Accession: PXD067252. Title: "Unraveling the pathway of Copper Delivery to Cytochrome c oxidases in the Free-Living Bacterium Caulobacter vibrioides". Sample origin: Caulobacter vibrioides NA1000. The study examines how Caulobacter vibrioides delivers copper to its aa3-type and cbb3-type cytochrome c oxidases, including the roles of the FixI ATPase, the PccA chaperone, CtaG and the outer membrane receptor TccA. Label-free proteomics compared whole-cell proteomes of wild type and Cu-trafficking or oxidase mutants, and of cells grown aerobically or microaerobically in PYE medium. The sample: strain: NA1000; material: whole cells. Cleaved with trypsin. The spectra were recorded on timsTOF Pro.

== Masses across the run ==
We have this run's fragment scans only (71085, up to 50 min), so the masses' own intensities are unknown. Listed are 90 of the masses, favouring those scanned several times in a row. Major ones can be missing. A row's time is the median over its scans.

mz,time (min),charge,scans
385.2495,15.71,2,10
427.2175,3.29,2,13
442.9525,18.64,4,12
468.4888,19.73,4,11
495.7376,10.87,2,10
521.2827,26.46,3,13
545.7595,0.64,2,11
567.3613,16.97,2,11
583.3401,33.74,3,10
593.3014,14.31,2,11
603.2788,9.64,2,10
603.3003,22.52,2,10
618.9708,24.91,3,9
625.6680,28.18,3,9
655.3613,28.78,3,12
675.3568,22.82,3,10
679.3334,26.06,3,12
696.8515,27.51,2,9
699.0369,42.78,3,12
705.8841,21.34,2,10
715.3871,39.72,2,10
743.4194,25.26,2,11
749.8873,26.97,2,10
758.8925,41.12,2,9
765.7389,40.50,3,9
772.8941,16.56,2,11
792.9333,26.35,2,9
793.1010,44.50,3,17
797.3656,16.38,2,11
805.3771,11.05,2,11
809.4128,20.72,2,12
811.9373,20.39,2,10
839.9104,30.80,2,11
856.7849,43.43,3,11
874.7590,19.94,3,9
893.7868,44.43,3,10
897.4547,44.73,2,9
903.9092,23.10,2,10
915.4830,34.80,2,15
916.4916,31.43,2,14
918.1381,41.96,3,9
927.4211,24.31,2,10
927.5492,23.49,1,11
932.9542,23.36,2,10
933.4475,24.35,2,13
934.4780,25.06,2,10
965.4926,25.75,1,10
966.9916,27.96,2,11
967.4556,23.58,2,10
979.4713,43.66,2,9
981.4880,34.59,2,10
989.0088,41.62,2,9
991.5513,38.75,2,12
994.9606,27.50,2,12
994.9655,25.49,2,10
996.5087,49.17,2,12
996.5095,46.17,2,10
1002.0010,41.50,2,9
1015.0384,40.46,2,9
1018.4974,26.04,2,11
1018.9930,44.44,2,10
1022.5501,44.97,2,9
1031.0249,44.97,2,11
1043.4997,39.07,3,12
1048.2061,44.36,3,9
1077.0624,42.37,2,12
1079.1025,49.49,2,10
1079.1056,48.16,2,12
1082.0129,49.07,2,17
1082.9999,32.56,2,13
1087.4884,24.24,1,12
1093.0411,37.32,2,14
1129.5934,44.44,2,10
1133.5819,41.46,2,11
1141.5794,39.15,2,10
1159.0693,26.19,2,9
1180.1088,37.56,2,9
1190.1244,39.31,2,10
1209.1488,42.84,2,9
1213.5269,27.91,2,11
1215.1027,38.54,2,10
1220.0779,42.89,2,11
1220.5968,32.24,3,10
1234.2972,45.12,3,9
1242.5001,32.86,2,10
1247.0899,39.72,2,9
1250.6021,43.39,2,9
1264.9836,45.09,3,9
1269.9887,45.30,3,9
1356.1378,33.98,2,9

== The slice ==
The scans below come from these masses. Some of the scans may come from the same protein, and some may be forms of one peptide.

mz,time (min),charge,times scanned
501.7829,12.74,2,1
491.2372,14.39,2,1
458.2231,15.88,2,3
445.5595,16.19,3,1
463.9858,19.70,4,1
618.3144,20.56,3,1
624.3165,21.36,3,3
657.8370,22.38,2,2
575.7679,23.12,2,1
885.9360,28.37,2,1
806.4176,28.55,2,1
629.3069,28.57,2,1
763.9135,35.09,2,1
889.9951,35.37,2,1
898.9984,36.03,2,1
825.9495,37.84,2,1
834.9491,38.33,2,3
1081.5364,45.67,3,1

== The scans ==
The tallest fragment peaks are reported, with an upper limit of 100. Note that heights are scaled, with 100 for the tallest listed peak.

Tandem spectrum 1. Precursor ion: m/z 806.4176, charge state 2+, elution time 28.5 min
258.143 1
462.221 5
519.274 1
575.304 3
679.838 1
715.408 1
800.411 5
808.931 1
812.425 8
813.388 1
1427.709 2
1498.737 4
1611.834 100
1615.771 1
Peak assignments: 462.221 (y4); 575.304 (y5 +I); 800.411 (y7 +PQ); 1427.709 (y13); 1498.737 (y14 +A); 812.425 (b8); 519.274 (b10^2+ +PQ); 258.143 (y2-H2O); 1611.834 (prec)
Possible sequences:
  LAAVEGRDPQIGEEK (prob. 90%)
From: Elongation factor Tu (tufA, Q99QM0)

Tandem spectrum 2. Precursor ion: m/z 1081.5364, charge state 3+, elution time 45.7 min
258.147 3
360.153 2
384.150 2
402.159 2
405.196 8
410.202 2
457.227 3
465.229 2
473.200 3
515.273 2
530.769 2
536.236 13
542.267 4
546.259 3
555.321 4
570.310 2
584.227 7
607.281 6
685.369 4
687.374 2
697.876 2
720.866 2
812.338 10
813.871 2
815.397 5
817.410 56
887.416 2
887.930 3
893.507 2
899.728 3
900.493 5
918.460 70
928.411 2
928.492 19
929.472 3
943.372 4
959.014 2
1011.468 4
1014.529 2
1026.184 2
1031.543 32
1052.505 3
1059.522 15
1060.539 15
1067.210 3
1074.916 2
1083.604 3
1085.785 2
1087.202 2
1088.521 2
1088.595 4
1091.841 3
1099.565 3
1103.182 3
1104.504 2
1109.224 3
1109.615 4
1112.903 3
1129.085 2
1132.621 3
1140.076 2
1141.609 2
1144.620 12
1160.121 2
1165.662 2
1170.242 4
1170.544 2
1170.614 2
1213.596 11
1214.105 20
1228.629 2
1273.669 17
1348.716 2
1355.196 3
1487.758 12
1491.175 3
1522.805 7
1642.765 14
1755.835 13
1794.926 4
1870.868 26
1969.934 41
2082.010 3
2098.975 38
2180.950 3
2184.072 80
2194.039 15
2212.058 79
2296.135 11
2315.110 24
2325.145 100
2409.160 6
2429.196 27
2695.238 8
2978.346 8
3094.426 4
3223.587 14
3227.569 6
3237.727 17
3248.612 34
Peak assignments: 405.196 (y3 +EEK); 536.236 (y4 +M); 607.281 (y5 +A); 817.410 (y7 +PI); 918.460 (y8 +T); 1031.543 (y9 +I); 1144.620 (y10 +L); 1273.669 (y11 +E); 1487.758 (y13 +DV); 2184.072 (y20); 2315.110 (y21 +M); 555.321 (b5); 815.397 (b7 +EM); 928.492 (b8 +I); 1059.522 (b9 +M); 1213.596 (b11 +PG); 1642.765 (b15); 1755.835 (b16 +L); 1870.868 (b17 +D); 1969.934 (b18 +V); 2098.975 (b19 +E); 2212.058 (b20 +L); 2325.145 (b21 +I); 258.147 (y2-H2O); 1014.529 (y9-NH3); 2194.039 (b20-H2O); 2409.160 (b22-NH3); 900.493 (a8); 384.150 (int PGDN); 457.227 (int ELDV); 542.267 (int PIAME); 584.227 (int PGDNAE)
Possible sequences:
  LREGVEMIMPGDNAELDVELITPIAMEEK (prob. 99%)
From: Elongation factor Tu (tufA, Q99QM0)

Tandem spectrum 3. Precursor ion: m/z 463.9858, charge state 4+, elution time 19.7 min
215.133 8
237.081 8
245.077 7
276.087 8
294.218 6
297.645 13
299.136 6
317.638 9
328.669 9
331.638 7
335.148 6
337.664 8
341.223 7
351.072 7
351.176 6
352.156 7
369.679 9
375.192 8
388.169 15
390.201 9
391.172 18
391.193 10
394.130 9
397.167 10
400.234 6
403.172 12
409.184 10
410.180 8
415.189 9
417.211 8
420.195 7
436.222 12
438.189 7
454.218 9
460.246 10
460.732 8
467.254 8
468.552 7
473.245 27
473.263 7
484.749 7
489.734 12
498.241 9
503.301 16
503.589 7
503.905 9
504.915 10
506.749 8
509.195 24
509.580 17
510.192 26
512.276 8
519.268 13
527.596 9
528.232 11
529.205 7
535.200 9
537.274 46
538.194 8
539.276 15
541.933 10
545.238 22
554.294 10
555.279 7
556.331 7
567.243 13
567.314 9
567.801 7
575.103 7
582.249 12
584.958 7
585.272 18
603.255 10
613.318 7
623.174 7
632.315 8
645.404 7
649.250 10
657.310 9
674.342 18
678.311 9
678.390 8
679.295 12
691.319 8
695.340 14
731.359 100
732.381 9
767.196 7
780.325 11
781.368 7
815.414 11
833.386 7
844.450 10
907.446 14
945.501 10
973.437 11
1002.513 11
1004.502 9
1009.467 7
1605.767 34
Peak assignments: -
Possible sequences: unknown

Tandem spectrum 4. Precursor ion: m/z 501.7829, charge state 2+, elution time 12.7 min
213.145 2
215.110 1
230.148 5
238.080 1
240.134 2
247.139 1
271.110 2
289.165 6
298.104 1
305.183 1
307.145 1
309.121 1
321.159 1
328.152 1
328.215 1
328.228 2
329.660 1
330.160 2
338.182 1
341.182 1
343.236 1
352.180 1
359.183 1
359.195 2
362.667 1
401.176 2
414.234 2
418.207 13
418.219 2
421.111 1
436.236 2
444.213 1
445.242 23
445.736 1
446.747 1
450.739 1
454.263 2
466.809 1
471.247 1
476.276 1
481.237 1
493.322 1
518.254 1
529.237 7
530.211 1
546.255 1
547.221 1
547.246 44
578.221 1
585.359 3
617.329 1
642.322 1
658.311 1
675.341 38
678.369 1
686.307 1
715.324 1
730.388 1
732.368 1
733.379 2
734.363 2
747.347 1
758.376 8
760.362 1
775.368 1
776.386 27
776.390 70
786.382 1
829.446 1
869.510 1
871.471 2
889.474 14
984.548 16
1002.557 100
Peak assignments: 289.165 (y3 +GGR); 418.207 (y4 +E); 547.246 (y5 +E); 675.341 (y6 +K); 776.390 (y7 +T); 889.474 (y8 +L); 445.242 (y8^2+); 328.228 (b3 +ILT); 585.359 (b5 +KE); 215.110 (y2-NH3); 401.176 (y4-NH3); 529.237 (y5-H2O); 530.211 (y5-NH3); 658.311 (y6-NH3); 329.660 (y6-NH3^2+); 758.376 (y7-H2O); 871.471 (y8-H2O); 436.236 (y8-H2O^2+); 1002.557 (prec); 230.148 (int TK); 341.182 (int TKE-H2O); 343.236 (int LTK); 359.195 (int TKE)
Possible sequences:
  ILTKEEGGR (prob. 99%)
From: Elongation factor Tu (tufA, Q99QM0)

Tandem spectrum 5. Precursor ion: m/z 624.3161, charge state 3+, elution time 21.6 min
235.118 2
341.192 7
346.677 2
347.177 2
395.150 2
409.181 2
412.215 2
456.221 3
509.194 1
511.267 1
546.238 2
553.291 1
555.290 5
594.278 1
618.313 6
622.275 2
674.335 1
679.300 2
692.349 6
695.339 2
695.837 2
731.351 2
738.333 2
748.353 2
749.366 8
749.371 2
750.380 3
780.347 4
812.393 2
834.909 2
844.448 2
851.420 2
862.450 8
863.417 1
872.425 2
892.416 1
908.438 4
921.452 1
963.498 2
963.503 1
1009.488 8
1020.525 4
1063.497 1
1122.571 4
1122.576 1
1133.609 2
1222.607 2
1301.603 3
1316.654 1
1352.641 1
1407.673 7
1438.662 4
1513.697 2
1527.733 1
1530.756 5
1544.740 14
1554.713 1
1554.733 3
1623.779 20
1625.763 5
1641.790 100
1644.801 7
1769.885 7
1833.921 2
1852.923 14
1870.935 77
Peak assignments: 341.192 (y3 +HGK); 456.221 (y4 +D); 555.290 (y5 +V); 692.349 (y6 +H); 346.677 (y6^2+); 749.371 (y7 +G); 862.450 (y8 +I); 963.503 (y9 +T); 1020.525 (y10 +G); 1133.609 (y11 +I); 1407.673 (y13 +C[Carbamidomethyl]N); 1544.740 (y14 +H); 1641.790 (y15 +P); 1769.885 (y16 +K); 738.333 (b6); 851.420 (b7 +I); 908.438 (b8 +G); 1009.488 (b9 +T); 1122.571 (b10 +I); 1316.654 (b12 +GH); 1530.756 (b14 +VD); 674.335 (y6-H2O); 731.351 (y7-H2O); 844.448 (y8-H2O); 695.339 (y13-H2O^2+); 695.837 (y13-NH3^2+); 1527.733 (y14-NH3); 1623.779 (y15-H2O); 812.393 (y15-H2O^2+); 618.313 (prec-H2O^3+); 1870.935 (prec); 235.118 (int PH); 395.150 (int PHC[Carbamidomethyl]); 409.181 (int GHVD); 509.194 (int PHC[Carbamidomethyl]N); 622.275 (int PHC[Carbamidomethyl]NI); 679.300 (int PHC[Carbamidomethyl]NIG)
Possible sequences:
  TKPHC[Carbamidomethyl]NIGTIGHVDHGK (prob. 99%)
From: Elongation factor Tu (tufA, Q99QM0)

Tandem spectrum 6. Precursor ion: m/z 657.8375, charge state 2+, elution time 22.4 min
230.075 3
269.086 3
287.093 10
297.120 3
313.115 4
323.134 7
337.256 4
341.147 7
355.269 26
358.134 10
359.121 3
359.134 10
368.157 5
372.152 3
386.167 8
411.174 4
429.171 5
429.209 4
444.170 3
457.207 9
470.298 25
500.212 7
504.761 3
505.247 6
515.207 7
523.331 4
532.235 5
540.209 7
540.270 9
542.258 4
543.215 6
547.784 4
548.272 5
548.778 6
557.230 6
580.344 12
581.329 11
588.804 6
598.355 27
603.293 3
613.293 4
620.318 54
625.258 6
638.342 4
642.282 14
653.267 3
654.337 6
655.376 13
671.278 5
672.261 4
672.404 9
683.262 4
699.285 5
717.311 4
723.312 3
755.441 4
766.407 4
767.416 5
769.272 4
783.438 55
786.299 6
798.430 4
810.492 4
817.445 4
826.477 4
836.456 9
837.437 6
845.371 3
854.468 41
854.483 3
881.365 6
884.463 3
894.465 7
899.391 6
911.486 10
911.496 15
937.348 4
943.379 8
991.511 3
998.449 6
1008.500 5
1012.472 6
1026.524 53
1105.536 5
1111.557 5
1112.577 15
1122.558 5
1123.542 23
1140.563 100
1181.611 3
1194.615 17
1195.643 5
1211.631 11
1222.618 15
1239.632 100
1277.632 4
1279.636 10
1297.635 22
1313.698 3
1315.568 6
Peak assignments: 532.235 (y6); 717.311 (y8 +GQ); 845.371 (y9 +Q); 355.269 (b3 +KLL); 470.298 (b4 +D); 598.355 (b5 +Q); 655.376 (b6 +G); 783.438 (b7 +Q); 854.468 (b8 +A); 911.496 (b9 +G); 1026.524 (b10 +D); 1140.563 (b11 +N); 1239.632 (b12 +V); 620.318 (b12^2+); 386.167 (y4-H2O); 444.170 (y5-NH3); 515.207 (y6-NH3); 642.282 (y7-H2O); 943.379 (y10-NH3); 337.256 (b3-H2O); 580.344 (b5-H2O); 581.329 (b5-NH3); 638.342 (b6-NH3); 766.407 (b7-NH3); 836.456 (b8-H2O); 837.437 (b8-NH3); 894.465 (b9-NH3); 1008.500 (b10-H2O); 504.761 (b10-H2O^2+); 505.247 (b10-NH3^2+); 1122.558 (b11-H2O); 1123.542 (b11-NH3); 1222.618 (b12-NH3); 755.441 (a7); 826.477 (a8); 1211.631 (a12); 230.075 (int DN); 358.134 (int AGDN); 372.152 (int QAGD); 429.171 (int DQGQ)
Possible sequences:
  KLLDQGQAGDNVG (prob. 99%)
From: Elongation factor Tu (tufA, Q99QM0)

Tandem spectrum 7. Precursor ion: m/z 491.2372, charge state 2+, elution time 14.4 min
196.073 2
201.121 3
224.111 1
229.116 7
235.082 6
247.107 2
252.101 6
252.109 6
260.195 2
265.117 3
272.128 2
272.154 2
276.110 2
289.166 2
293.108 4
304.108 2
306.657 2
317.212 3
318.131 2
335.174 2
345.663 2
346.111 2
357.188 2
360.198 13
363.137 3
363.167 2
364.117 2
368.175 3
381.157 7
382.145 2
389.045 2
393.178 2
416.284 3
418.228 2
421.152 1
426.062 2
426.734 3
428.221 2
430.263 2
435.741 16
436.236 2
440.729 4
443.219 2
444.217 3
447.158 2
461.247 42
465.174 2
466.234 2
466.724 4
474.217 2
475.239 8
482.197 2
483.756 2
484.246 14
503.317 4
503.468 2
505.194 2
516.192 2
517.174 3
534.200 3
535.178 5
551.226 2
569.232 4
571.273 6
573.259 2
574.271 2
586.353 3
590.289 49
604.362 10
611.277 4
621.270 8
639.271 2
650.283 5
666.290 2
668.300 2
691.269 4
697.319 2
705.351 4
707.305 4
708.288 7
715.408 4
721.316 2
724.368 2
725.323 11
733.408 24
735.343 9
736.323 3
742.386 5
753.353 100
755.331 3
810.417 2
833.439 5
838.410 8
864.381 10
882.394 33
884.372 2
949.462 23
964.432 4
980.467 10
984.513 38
Peak assignments: 289.166 (y2 +NR); 360.198 (y3 +A); 461.247 (y4 +T); 590.289 (y5 +E); 753.353 (y6 +Y); 882.394 (y7 +E); 229.116 (b2 +VE); 444.217 (y4-NH3); 573.259 (y5-NH3); 735.343 (y6-H2O); 736.323 (y6-NH3); 368.175 (y6-H2O^2+); 864.381 (y7-H2O); 201.121 (a2)
Possible sequences:
  VEYETANR (prob. 99%)
From: Elongation factor Tu (tufA, Q99QM0)

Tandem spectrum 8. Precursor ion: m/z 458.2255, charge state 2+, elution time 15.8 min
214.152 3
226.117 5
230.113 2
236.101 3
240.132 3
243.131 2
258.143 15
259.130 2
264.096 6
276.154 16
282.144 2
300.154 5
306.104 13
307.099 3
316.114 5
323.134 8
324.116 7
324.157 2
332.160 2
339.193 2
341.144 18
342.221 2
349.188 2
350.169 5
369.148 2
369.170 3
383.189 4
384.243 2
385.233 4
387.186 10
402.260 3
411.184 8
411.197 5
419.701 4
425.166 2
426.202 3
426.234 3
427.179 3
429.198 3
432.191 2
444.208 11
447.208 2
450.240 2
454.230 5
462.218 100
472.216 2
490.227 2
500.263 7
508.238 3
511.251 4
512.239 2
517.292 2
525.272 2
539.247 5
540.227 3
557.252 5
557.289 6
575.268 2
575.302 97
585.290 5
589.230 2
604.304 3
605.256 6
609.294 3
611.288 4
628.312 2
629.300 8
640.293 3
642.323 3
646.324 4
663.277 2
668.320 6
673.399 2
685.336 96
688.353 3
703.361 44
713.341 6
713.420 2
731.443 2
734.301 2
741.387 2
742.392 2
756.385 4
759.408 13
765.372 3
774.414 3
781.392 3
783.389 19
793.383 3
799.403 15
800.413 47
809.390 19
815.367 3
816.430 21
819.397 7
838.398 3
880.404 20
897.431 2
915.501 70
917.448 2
Compared with scan 1, this peptide measures about 696.38 Da lighter. The peaks in common include scan 1's y4, y5 and y7.
Peak assignments: 276.154 (y2 +EK); 462.218 (y4 +GE); 575.302 (y5 +I); 703.361 (y6 +Q); 800.413 (y7 +P); 341.144 (b3 +DPQ); 454.230 (b4 +I); 511.251 (b5 +G); 640.293 (b6 +E); 258.143 (y2-H2O); 259.130 (y2-NH3); 387.186 (y3-H2O); 444.208 (y4-H2O); 557.289 (y5-H2O); 783.389 (y7-NH3); 323.134 (b3-H2O); 324.116 (b3-NH3); 426.234 (a4); 226.117 (int PQ); 282.144 (int IGE-H2O); 300.154 (int IGE); 316.114 (int GEE); 429.198 (int IGEE)
Possible sequences:
  DPQIGEEK (prob. 99%)
From: Elongation factor Tu (tufA, Q99QM0)

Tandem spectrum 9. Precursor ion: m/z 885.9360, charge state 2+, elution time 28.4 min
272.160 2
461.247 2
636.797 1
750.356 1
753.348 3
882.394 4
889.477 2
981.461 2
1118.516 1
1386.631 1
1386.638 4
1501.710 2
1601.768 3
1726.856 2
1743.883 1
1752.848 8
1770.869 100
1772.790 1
Against scan 7, this peptide measures about 789.40 Da heavier. Shared peaks include that scan's y4, y6 and y7.
Peak assignments: 461.247 (y4); 753.348 (y6 +YE); 882.394 (y7 +E); 981.461 (y8 +V); 1118.516 (y9 +H); 636.797 (y11^2+ +T[Dehydrated]A); 1386.638 (y12 +N); 750.356 (y13^2+ +I); 272.160 (b3 +GIT); 889.477 (b9); 1770.869 (prec)
Possible sequences:
  GITINT[Dehydrated]AHVEYETANR (prob. 85%)
From: Elongation factor Tu (tufA, Q99QM0)

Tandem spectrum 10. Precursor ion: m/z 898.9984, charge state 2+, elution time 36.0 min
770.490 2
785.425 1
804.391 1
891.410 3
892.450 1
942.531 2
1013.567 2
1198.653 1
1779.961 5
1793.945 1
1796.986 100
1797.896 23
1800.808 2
Peak assignments: 770.490 (y7); 942.531 (y9 +GD); 1013.567 (y10 +A); 1198.653 (y12 +GQ); 1796.986 (prec)
Possible sequences:
  KLLDQ[Deamidated]GQAGDNVGVLLR (prob. 50%)
  KLLDQGQAGDNVGVLLR isolated at M+1 (prob. 30%)
The 1 Da shift has two readings: isotope or deamidation.
From: Elongation factor Tu (tufA, Q99QM0), if the peptide is right

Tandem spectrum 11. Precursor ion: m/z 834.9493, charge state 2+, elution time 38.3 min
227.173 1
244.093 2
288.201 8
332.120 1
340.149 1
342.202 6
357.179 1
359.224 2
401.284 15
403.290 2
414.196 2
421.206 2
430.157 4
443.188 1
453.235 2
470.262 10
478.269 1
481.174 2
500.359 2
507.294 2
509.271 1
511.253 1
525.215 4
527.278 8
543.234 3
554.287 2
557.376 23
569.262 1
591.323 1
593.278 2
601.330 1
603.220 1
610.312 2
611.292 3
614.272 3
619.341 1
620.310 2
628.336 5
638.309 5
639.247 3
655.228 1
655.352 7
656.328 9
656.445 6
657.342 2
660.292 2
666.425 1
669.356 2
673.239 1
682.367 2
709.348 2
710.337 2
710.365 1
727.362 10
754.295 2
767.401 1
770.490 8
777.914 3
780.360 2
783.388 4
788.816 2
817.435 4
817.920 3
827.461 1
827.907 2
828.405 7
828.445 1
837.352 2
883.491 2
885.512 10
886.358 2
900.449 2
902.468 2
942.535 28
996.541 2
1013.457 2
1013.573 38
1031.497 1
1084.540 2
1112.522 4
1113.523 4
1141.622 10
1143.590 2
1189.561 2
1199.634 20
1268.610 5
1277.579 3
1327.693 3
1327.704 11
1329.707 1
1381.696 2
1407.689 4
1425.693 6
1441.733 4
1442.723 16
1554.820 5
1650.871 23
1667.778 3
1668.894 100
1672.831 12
Peak assignments: 288.201 (y2 +LR); 401.284 (y3 +L); 500.359 (y4 +V); 557.376 (y5 +G); 656.445 (y6 +V); 770.490 (y7 +N); 885.512 (y8 +D); 942.535 (y9 +G); 1013.573 (y10 +A); 507.294 (y10^2+); 1199.634 (y12 +GQ[Deamidated]); 1327.693 (y13 +Q); 1442.723 (y14 +D); 227.173 (b2 +LL); 342.202 (b3 +D); 470.262 (b4 +Q); 527.278 (b5 +G); 656.328 (b6 +Q[Deamidated]); 727.362 (b7 +A); 1013.457 (b10 +GDN); 1112.522 (b11 +V); 1268.610 (b13 +GV); 1381.696 (b14 +L); 996.541 (y10-NH3); 591.323 (y12-H2O^2+); 655.352 (y13-H2O^2+); 1425.693 (y14-NH3); 453.235 (b4-NH3); 509.271 (b5-H2O); 638.309 (b6-H2O); 709.348 (b7-H2O); 710.337 (b7-NH3); 1668.894 (prec); 244.093 (int DQ); 357.179 (int LDQ); 414.196 (int LDQG); 430.157 (int DQGQ[Deamidated]); 1113.523 (b11 isotope)
Possible sequences:
  LLDQGQ[Deamidated]AGDNVGVLLR (prob. 99%)
From: Elongation factor Tu (tufA, Q99QM0)

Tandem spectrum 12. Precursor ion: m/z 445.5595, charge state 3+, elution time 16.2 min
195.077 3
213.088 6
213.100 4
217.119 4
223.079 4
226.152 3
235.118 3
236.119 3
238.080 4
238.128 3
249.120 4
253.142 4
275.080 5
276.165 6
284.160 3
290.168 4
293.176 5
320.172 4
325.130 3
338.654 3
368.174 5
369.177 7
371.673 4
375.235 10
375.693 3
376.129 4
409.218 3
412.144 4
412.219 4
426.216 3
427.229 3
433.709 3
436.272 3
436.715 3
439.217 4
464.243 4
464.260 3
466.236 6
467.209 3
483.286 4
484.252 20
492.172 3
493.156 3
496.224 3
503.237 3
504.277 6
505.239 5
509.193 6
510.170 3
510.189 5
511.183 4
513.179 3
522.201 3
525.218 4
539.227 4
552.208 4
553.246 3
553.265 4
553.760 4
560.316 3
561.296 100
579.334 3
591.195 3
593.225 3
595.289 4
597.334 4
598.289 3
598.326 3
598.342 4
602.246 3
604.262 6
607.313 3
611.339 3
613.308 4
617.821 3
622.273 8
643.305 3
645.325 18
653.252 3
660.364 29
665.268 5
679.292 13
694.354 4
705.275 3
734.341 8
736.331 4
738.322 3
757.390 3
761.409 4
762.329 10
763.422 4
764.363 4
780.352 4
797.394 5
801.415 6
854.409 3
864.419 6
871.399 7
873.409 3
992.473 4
Against scan 5, this peptide measures about 536.27 Da lighter. The peaks in common include scan 5's b6. Shifted by that mass: scan 5's y7 to 213.100 (y2 here), y9 to 427.229 (y4 here), y10 to 484.252 (y5 here), y11 to 597.334 (y6 here), y13 to 871.399 (y8 here).
Peak assignments: 213.100 (y2 +GH); 427.229 (y4 +TI); 484.252 (y5 +G); 597.334 (y6 +I); 871.399 (y8 +C[Carbamidomethyl]N); 553.265 (y10^2+ +PH); 369.177 (y10^3+); 464.260 (b4); 738.322 (b6 +C[Carbamidomethyl]N); 426.216 (b7^2+ +I); 505.239 (b9^2+ +GT); 409.218 (y4-H2O); 466.236 (y5-H2O); 579.334 (y6-H2O); 290.168 (y6-H2O^2+); 694.354 (y7-NH3); 496.224 (y9-NH3^2+); 992.473 (b9-NH3)
Possible sequences:
  TKPHC[Carbamidomethyl]NIGTIGH (prob. 85%)
From: Elongation factor Tu (tufA, Q99QM0)

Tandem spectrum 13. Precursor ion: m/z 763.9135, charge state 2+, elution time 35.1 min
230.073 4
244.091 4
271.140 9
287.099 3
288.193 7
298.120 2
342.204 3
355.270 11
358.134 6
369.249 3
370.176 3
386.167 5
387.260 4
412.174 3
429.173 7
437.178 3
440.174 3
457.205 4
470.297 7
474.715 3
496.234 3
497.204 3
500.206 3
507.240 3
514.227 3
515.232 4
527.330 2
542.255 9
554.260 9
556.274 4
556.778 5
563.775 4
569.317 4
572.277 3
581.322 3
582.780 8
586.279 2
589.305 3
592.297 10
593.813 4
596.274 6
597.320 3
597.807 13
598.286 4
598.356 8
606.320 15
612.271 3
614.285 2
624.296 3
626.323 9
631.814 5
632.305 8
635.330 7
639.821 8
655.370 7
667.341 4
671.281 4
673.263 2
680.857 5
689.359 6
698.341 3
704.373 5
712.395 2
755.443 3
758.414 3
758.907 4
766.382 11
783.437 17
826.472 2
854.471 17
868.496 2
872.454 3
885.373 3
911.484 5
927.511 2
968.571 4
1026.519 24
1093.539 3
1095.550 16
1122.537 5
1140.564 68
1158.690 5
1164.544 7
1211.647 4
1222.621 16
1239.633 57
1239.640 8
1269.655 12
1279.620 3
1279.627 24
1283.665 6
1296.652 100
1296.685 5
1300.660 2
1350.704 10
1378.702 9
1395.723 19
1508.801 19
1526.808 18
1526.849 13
Compared with scan 6, this peptide measures about 212.15 Da heavier. Recurring here: that scan's b5, b6, b7, b8, b9, b10, b11 and b12.
Peak assignments: 288.193 (y3 +GVL); 387.260 (y4 +V); 872.454 (y9); 355.270 (b3 +KLL); 470.297 (b4 +D); 598.356 (b5 +Q); 655.370 (b6 +G); 783.437 (b7 +Q); 854.471 (b8 +A); 911.484 (b9 +G); 1026.519 (b10 +D); 1140.564 (b11 +N); 1239.633 (b12 +V); 1296.652 (b13 +G); 1395.723 (b14 +V); 369.249 (y4-H2O); 581.322 (b5-NH3); 1222.621 (b12-NH3); 1279.627 (b13-NH3); 639.821 (b13-H2O^2+); 1378.702 (b14-NH3); 689.359 (b14-H2O^2+); 755.443 (a7); 1526.808 (prec); 244.091 (int DQ); 271.140 (int NVG); 287.099 (int GDN); 342.204 (int LLD); 358.134 (int AGDN); 386.167 (int GDNV); 429.173 (int DQGQ)
Possible sequences:
  KLLDQGQAGDNVGVL (prob. 99%)
From: Elongation factor Tu (tufA, Q99QM0)

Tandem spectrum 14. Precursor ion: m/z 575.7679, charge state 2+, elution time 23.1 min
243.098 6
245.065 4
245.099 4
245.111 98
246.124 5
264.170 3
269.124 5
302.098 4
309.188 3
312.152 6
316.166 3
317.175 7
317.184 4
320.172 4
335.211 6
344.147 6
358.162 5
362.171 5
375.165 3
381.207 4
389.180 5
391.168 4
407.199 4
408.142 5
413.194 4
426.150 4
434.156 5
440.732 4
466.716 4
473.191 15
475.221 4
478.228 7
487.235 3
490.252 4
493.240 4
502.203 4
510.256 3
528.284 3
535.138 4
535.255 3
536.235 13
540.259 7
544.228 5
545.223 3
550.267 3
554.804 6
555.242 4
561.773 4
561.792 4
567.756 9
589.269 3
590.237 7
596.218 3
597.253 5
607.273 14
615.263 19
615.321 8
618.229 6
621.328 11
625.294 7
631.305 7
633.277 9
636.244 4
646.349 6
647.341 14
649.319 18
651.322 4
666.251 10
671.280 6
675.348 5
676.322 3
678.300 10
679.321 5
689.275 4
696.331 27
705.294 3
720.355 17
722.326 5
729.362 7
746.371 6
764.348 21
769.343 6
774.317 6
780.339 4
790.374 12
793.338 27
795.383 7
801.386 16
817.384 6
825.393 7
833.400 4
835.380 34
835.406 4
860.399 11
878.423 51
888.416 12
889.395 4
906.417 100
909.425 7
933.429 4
Peak assignments: 245.111 (y2 +PE); 407.199 (b3 +KYD); 536.235 (b4 +E); 649.319 (b5 +I); 764.348 (b6 +D); 835.380 (b7 +A); 906.417 (b8 +A); 389.180 (b3-H2O); 631.305 (b5-H2O); 817.384 (b7-H2O); 888.416 (b8-H2O); 889.395 (b8-NH3); 493.240 (b9-H2O^2+); 264.170 (a2); 621.328 (a5); 878.423 (a8); 358.162 (int DEI); 408.142 (int YDE); 473.191 (int DEID)
Possible sequences:
  KYDEIDAAPE (prob. 99%)
From: Elongation factor Tu (tufA, Q99QM0)

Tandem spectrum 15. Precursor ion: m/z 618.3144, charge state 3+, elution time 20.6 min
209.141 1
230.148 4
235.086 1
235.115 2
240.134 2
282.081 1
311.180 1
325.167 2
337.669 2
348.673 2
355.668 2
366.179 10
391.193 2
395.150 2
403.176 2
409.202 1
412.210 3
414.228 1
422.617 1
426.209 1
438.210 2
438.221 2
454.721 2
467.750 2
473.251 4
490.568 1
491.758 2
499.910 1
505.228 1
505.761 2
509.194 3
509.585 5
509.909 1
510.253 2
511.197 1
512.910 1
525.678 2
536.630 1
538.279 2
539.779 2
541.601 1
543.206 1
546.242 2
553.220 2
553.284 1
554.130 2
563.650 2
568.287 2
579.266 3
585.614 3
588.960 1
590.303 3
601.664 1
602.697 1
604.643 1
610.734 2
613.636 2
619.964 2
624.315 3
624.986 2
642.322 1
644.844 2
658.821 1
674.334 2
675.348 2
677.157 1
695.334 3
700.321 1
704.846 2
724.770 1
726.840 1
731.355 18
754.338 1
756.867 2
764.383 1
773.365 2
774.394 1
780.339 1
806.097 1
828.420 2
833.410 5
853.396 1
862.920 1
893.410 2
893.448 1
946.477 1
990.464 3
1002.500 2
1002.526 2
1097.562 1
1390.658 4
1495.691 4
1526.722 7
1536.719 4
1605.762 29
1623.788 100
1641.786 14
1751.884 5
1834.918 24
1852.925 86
Against scan 5, this peptide measures about 18.01 Da lighter. Shifted by that mass, divided by the ion's charge: scan 5's y4 to 438.210, y6 to 674.334, y6^2+ to 337.669, y7 to 731.355, y10 to 1002.500.
Peak assignments: 438.210 (y4); 674.334 (y6 +HV); 337.669 (y6^2+); 731.355 (y7 +G); 366.179 (y7^2+); 473.251 (y9^2+ +TI); 1002.500 (y10 +G); 695.334 (y13^2+ +C[Carbamidomethyl]NI); 1526.722 (y14 +H); 1623.788 (y15 +P); 1751.884 (y16 +K); 230.148 (b2 +TK); 426.209 (b7^2+); 454.721 (b8^2+ +G); 590.303 (b11^2+ +TIG); 658.821 (b12^2+ +H); 756.867 (b14^2+ +VD[Dehydrated]); 1097.562 (y11-H2O); 1605.762 (y15-H2O); 833.410 (b7-H2O); 553.284 (b10-NH3^2+); 1495.691 (b14-NH3); 1852.925 (prec); 395.150 (int PHC[Carbamidomethyl])
Possible sequences:
  TKPHC[Carbamidomethyl]NIGTIGHVD[Dehydrated]HGK (prob. 80%)
From: Elongation factor Tu (tufA, Q99QM0), if the peptide is right

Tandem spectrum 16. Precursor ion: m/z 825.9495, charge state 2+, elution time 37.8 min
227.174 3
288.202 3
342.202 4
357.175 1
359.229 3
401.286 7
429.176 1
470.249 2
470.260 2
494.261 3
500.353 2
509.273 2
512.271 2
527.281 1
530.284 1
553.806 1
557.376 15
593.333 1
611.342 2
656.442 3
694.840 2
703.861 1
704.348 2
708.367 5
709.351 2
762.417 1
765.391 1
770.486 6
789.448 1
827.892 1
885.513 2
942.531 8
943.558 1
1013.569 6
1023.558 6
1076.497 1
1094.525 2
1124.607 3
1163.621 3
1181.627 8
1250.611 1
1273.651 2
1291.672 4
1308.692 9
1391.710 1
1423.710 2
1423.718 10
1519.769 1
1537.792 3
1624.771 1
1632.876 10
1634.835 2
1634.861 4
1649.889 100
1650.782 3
Relative to scan 11, this peptide measures about 18.00 Da lighter. Recurring here: scan 11's y3, y4, y5, y6, y7, y8, y9 and y10. Shifted by that mass: that scan's b7 to 709.351, b13 to 1250.611, y12 to 1181.627.
Peak assignments: 288.202 (y2 +LR); 401.286 (y3 +L); 500.353 (y4 +V); 557.376 (y5 +G); 656.442 (y6 +V); 770.486 (y7 +N); 885.513 (y8 +D); 942.531 (y9 +G); 1013.569 (y10 +A); 1124.607 (y11 +Q[Ammonia-loss]); 1181.627 (y12 +G); 1537.792 (y15 +LDQ); 227.174 (b2 +LL); 342.202 (b3 +D); 470.260 (b4 +Q); 527.281 (b5 +G); 709.351 (b7 +Q[Ammonia-loss]A); 1250.611 (b13); 553.806 (y11-H2O^2+); 1163.621 (y12-H2O); 1291.672 (y13-H2O); 703.861 (y14-H2O^2+); 704.348 (y14-NH3^2+); 1519.769 (y15-H2O); 509.273 (b5-H2O); 1076.497 (b11-H2O); 357.175 (int LDQ)
Possible sequences:
  LLDQGQ[Ammonia-loss]AGDNVGVLLR (prob. 90%)
From: Elongation factor Tu (tufA, Q99QM0)

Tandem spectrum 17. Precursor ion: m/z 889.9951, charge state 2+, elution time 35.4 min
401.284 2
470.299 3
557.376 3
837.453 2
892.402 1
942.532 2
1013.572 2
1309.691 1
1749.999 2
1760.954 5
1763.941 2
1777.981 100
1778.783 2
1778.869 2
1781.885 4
Peak assignments: 401.284 (y3 +LLR); 557.376 (y5 +GV); 942.532 (y9); 1013.572 (y10 +A); 1309.691 (y13 +Q[Ammonia-loss]GQ); 470.299 (b4); 837.453 (b8)
Possible sequences:
  KLLDQ[Ammonia-loss]GQAGDNVGVLLR (prob. 20%)
  KLLDQGQ[Ammonia-loss]AGDNVGVLLR (prob. 20%)
The doubt is over which residue is modified.
From: Elongation factor Tu (tufA, Q99QM0), if the peptide is right

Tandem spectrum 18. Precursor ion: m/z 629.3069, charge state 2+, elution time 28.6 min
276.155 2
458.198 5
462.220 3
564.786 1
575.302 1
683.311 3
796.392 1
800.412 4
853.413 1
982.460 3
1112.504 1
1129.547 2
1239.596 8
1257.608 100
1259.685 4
Compared with scan 8, this peptide measures about 342.16 Da heavier. Shared peaks include scan 8's y2, y4, y5 and y7. Moved by the same mass: that scan's b3 to 683.311 (b6 here), b4 to 796.392 (b7 here), b5 to 853.413 (b8 here), b6 to 982.460 (b9 here).
Peak assignments: 276.155 (y2 +EK); 462.220 (y4 +GE); 575.302 (y5 +I); 800.412 (y7 +PQ); 564.786 (y10^2+ +GRD); 458.198 (b4); 683.311 (b6 +PQ); 796.392 (b7 +I); 853.413 (b8 +G); 982.460 (b9 +E); 1257.608 (prec)
Possible sequences:
  EGRDPQIGEEK (prob. 99%)
From: Elongation factor Tu (tufA, Q99QM0)

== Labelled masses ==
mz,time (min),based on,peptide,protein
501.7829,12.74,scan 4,ILTKEEGGR,tufA
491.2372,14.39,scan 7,VEYETANR,tufA
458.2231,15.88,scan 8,DPQIGEEK,tufA
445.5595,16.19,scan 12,TKPHC[Carbamidomethyl]NIGTIGH,tufA
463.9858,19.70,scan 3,not assigned,-
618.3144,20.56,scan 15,TKPHC[Carbamidomethyl]NIGTIGHVD[Dehydrated]HGK (uncertain),"tufA, if the peptide is right"
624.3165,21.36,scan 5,TKPHC[Carbamidomethyl]NIGTIGHVDHGK,tufA
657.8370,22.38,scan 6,KLLDQGQAGDNVG,tufA
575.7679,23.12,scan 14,KYDEIDAAPE,tufA
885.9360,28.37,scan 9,GITINT[Dehydrated]AHVEYETANR,tufA
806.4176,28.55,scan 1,LAAVEGRDPQIGEEK,tufA
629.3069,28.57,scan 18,EGRDPQIGEEK,tufA
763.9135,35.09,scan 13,KLLDQGQAGDNVGVL,tufA
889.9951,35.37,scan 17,KLLDQ[Ammonia-loss]GQAGDNVGVLLR (only a guess),"tufA, if the peptide is right"
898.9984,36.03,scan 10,KLLDQ[Deamidated]GQAGDNVGVLLR (uncertain),"tufA, if the peptide is right"
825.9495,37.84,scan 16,LLDQGQ[Ammonia-loss]AGDNVGVLLR,tufA
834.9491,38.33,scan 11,LLDQGQ[Deamidated]AGDNVGVLLR,tufA
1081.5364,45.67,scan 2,LREGVEMIMPGDNAELDVELITPIAMEEK,tufA

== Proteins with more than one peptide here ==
- Scans 1, 2, 4, 5, 6, 7, 8, 9, 11, 12, 13, 14, 16 and 18: 13 peptides of Elongation factor Tu (tufA, Q99QM0). These scans cover residues 9-25, 46-55, 60-75, 176-190, 266-282, 313-321 and 346-374 of its 396 residues. Scans 10, 15 and 17 may belong here too.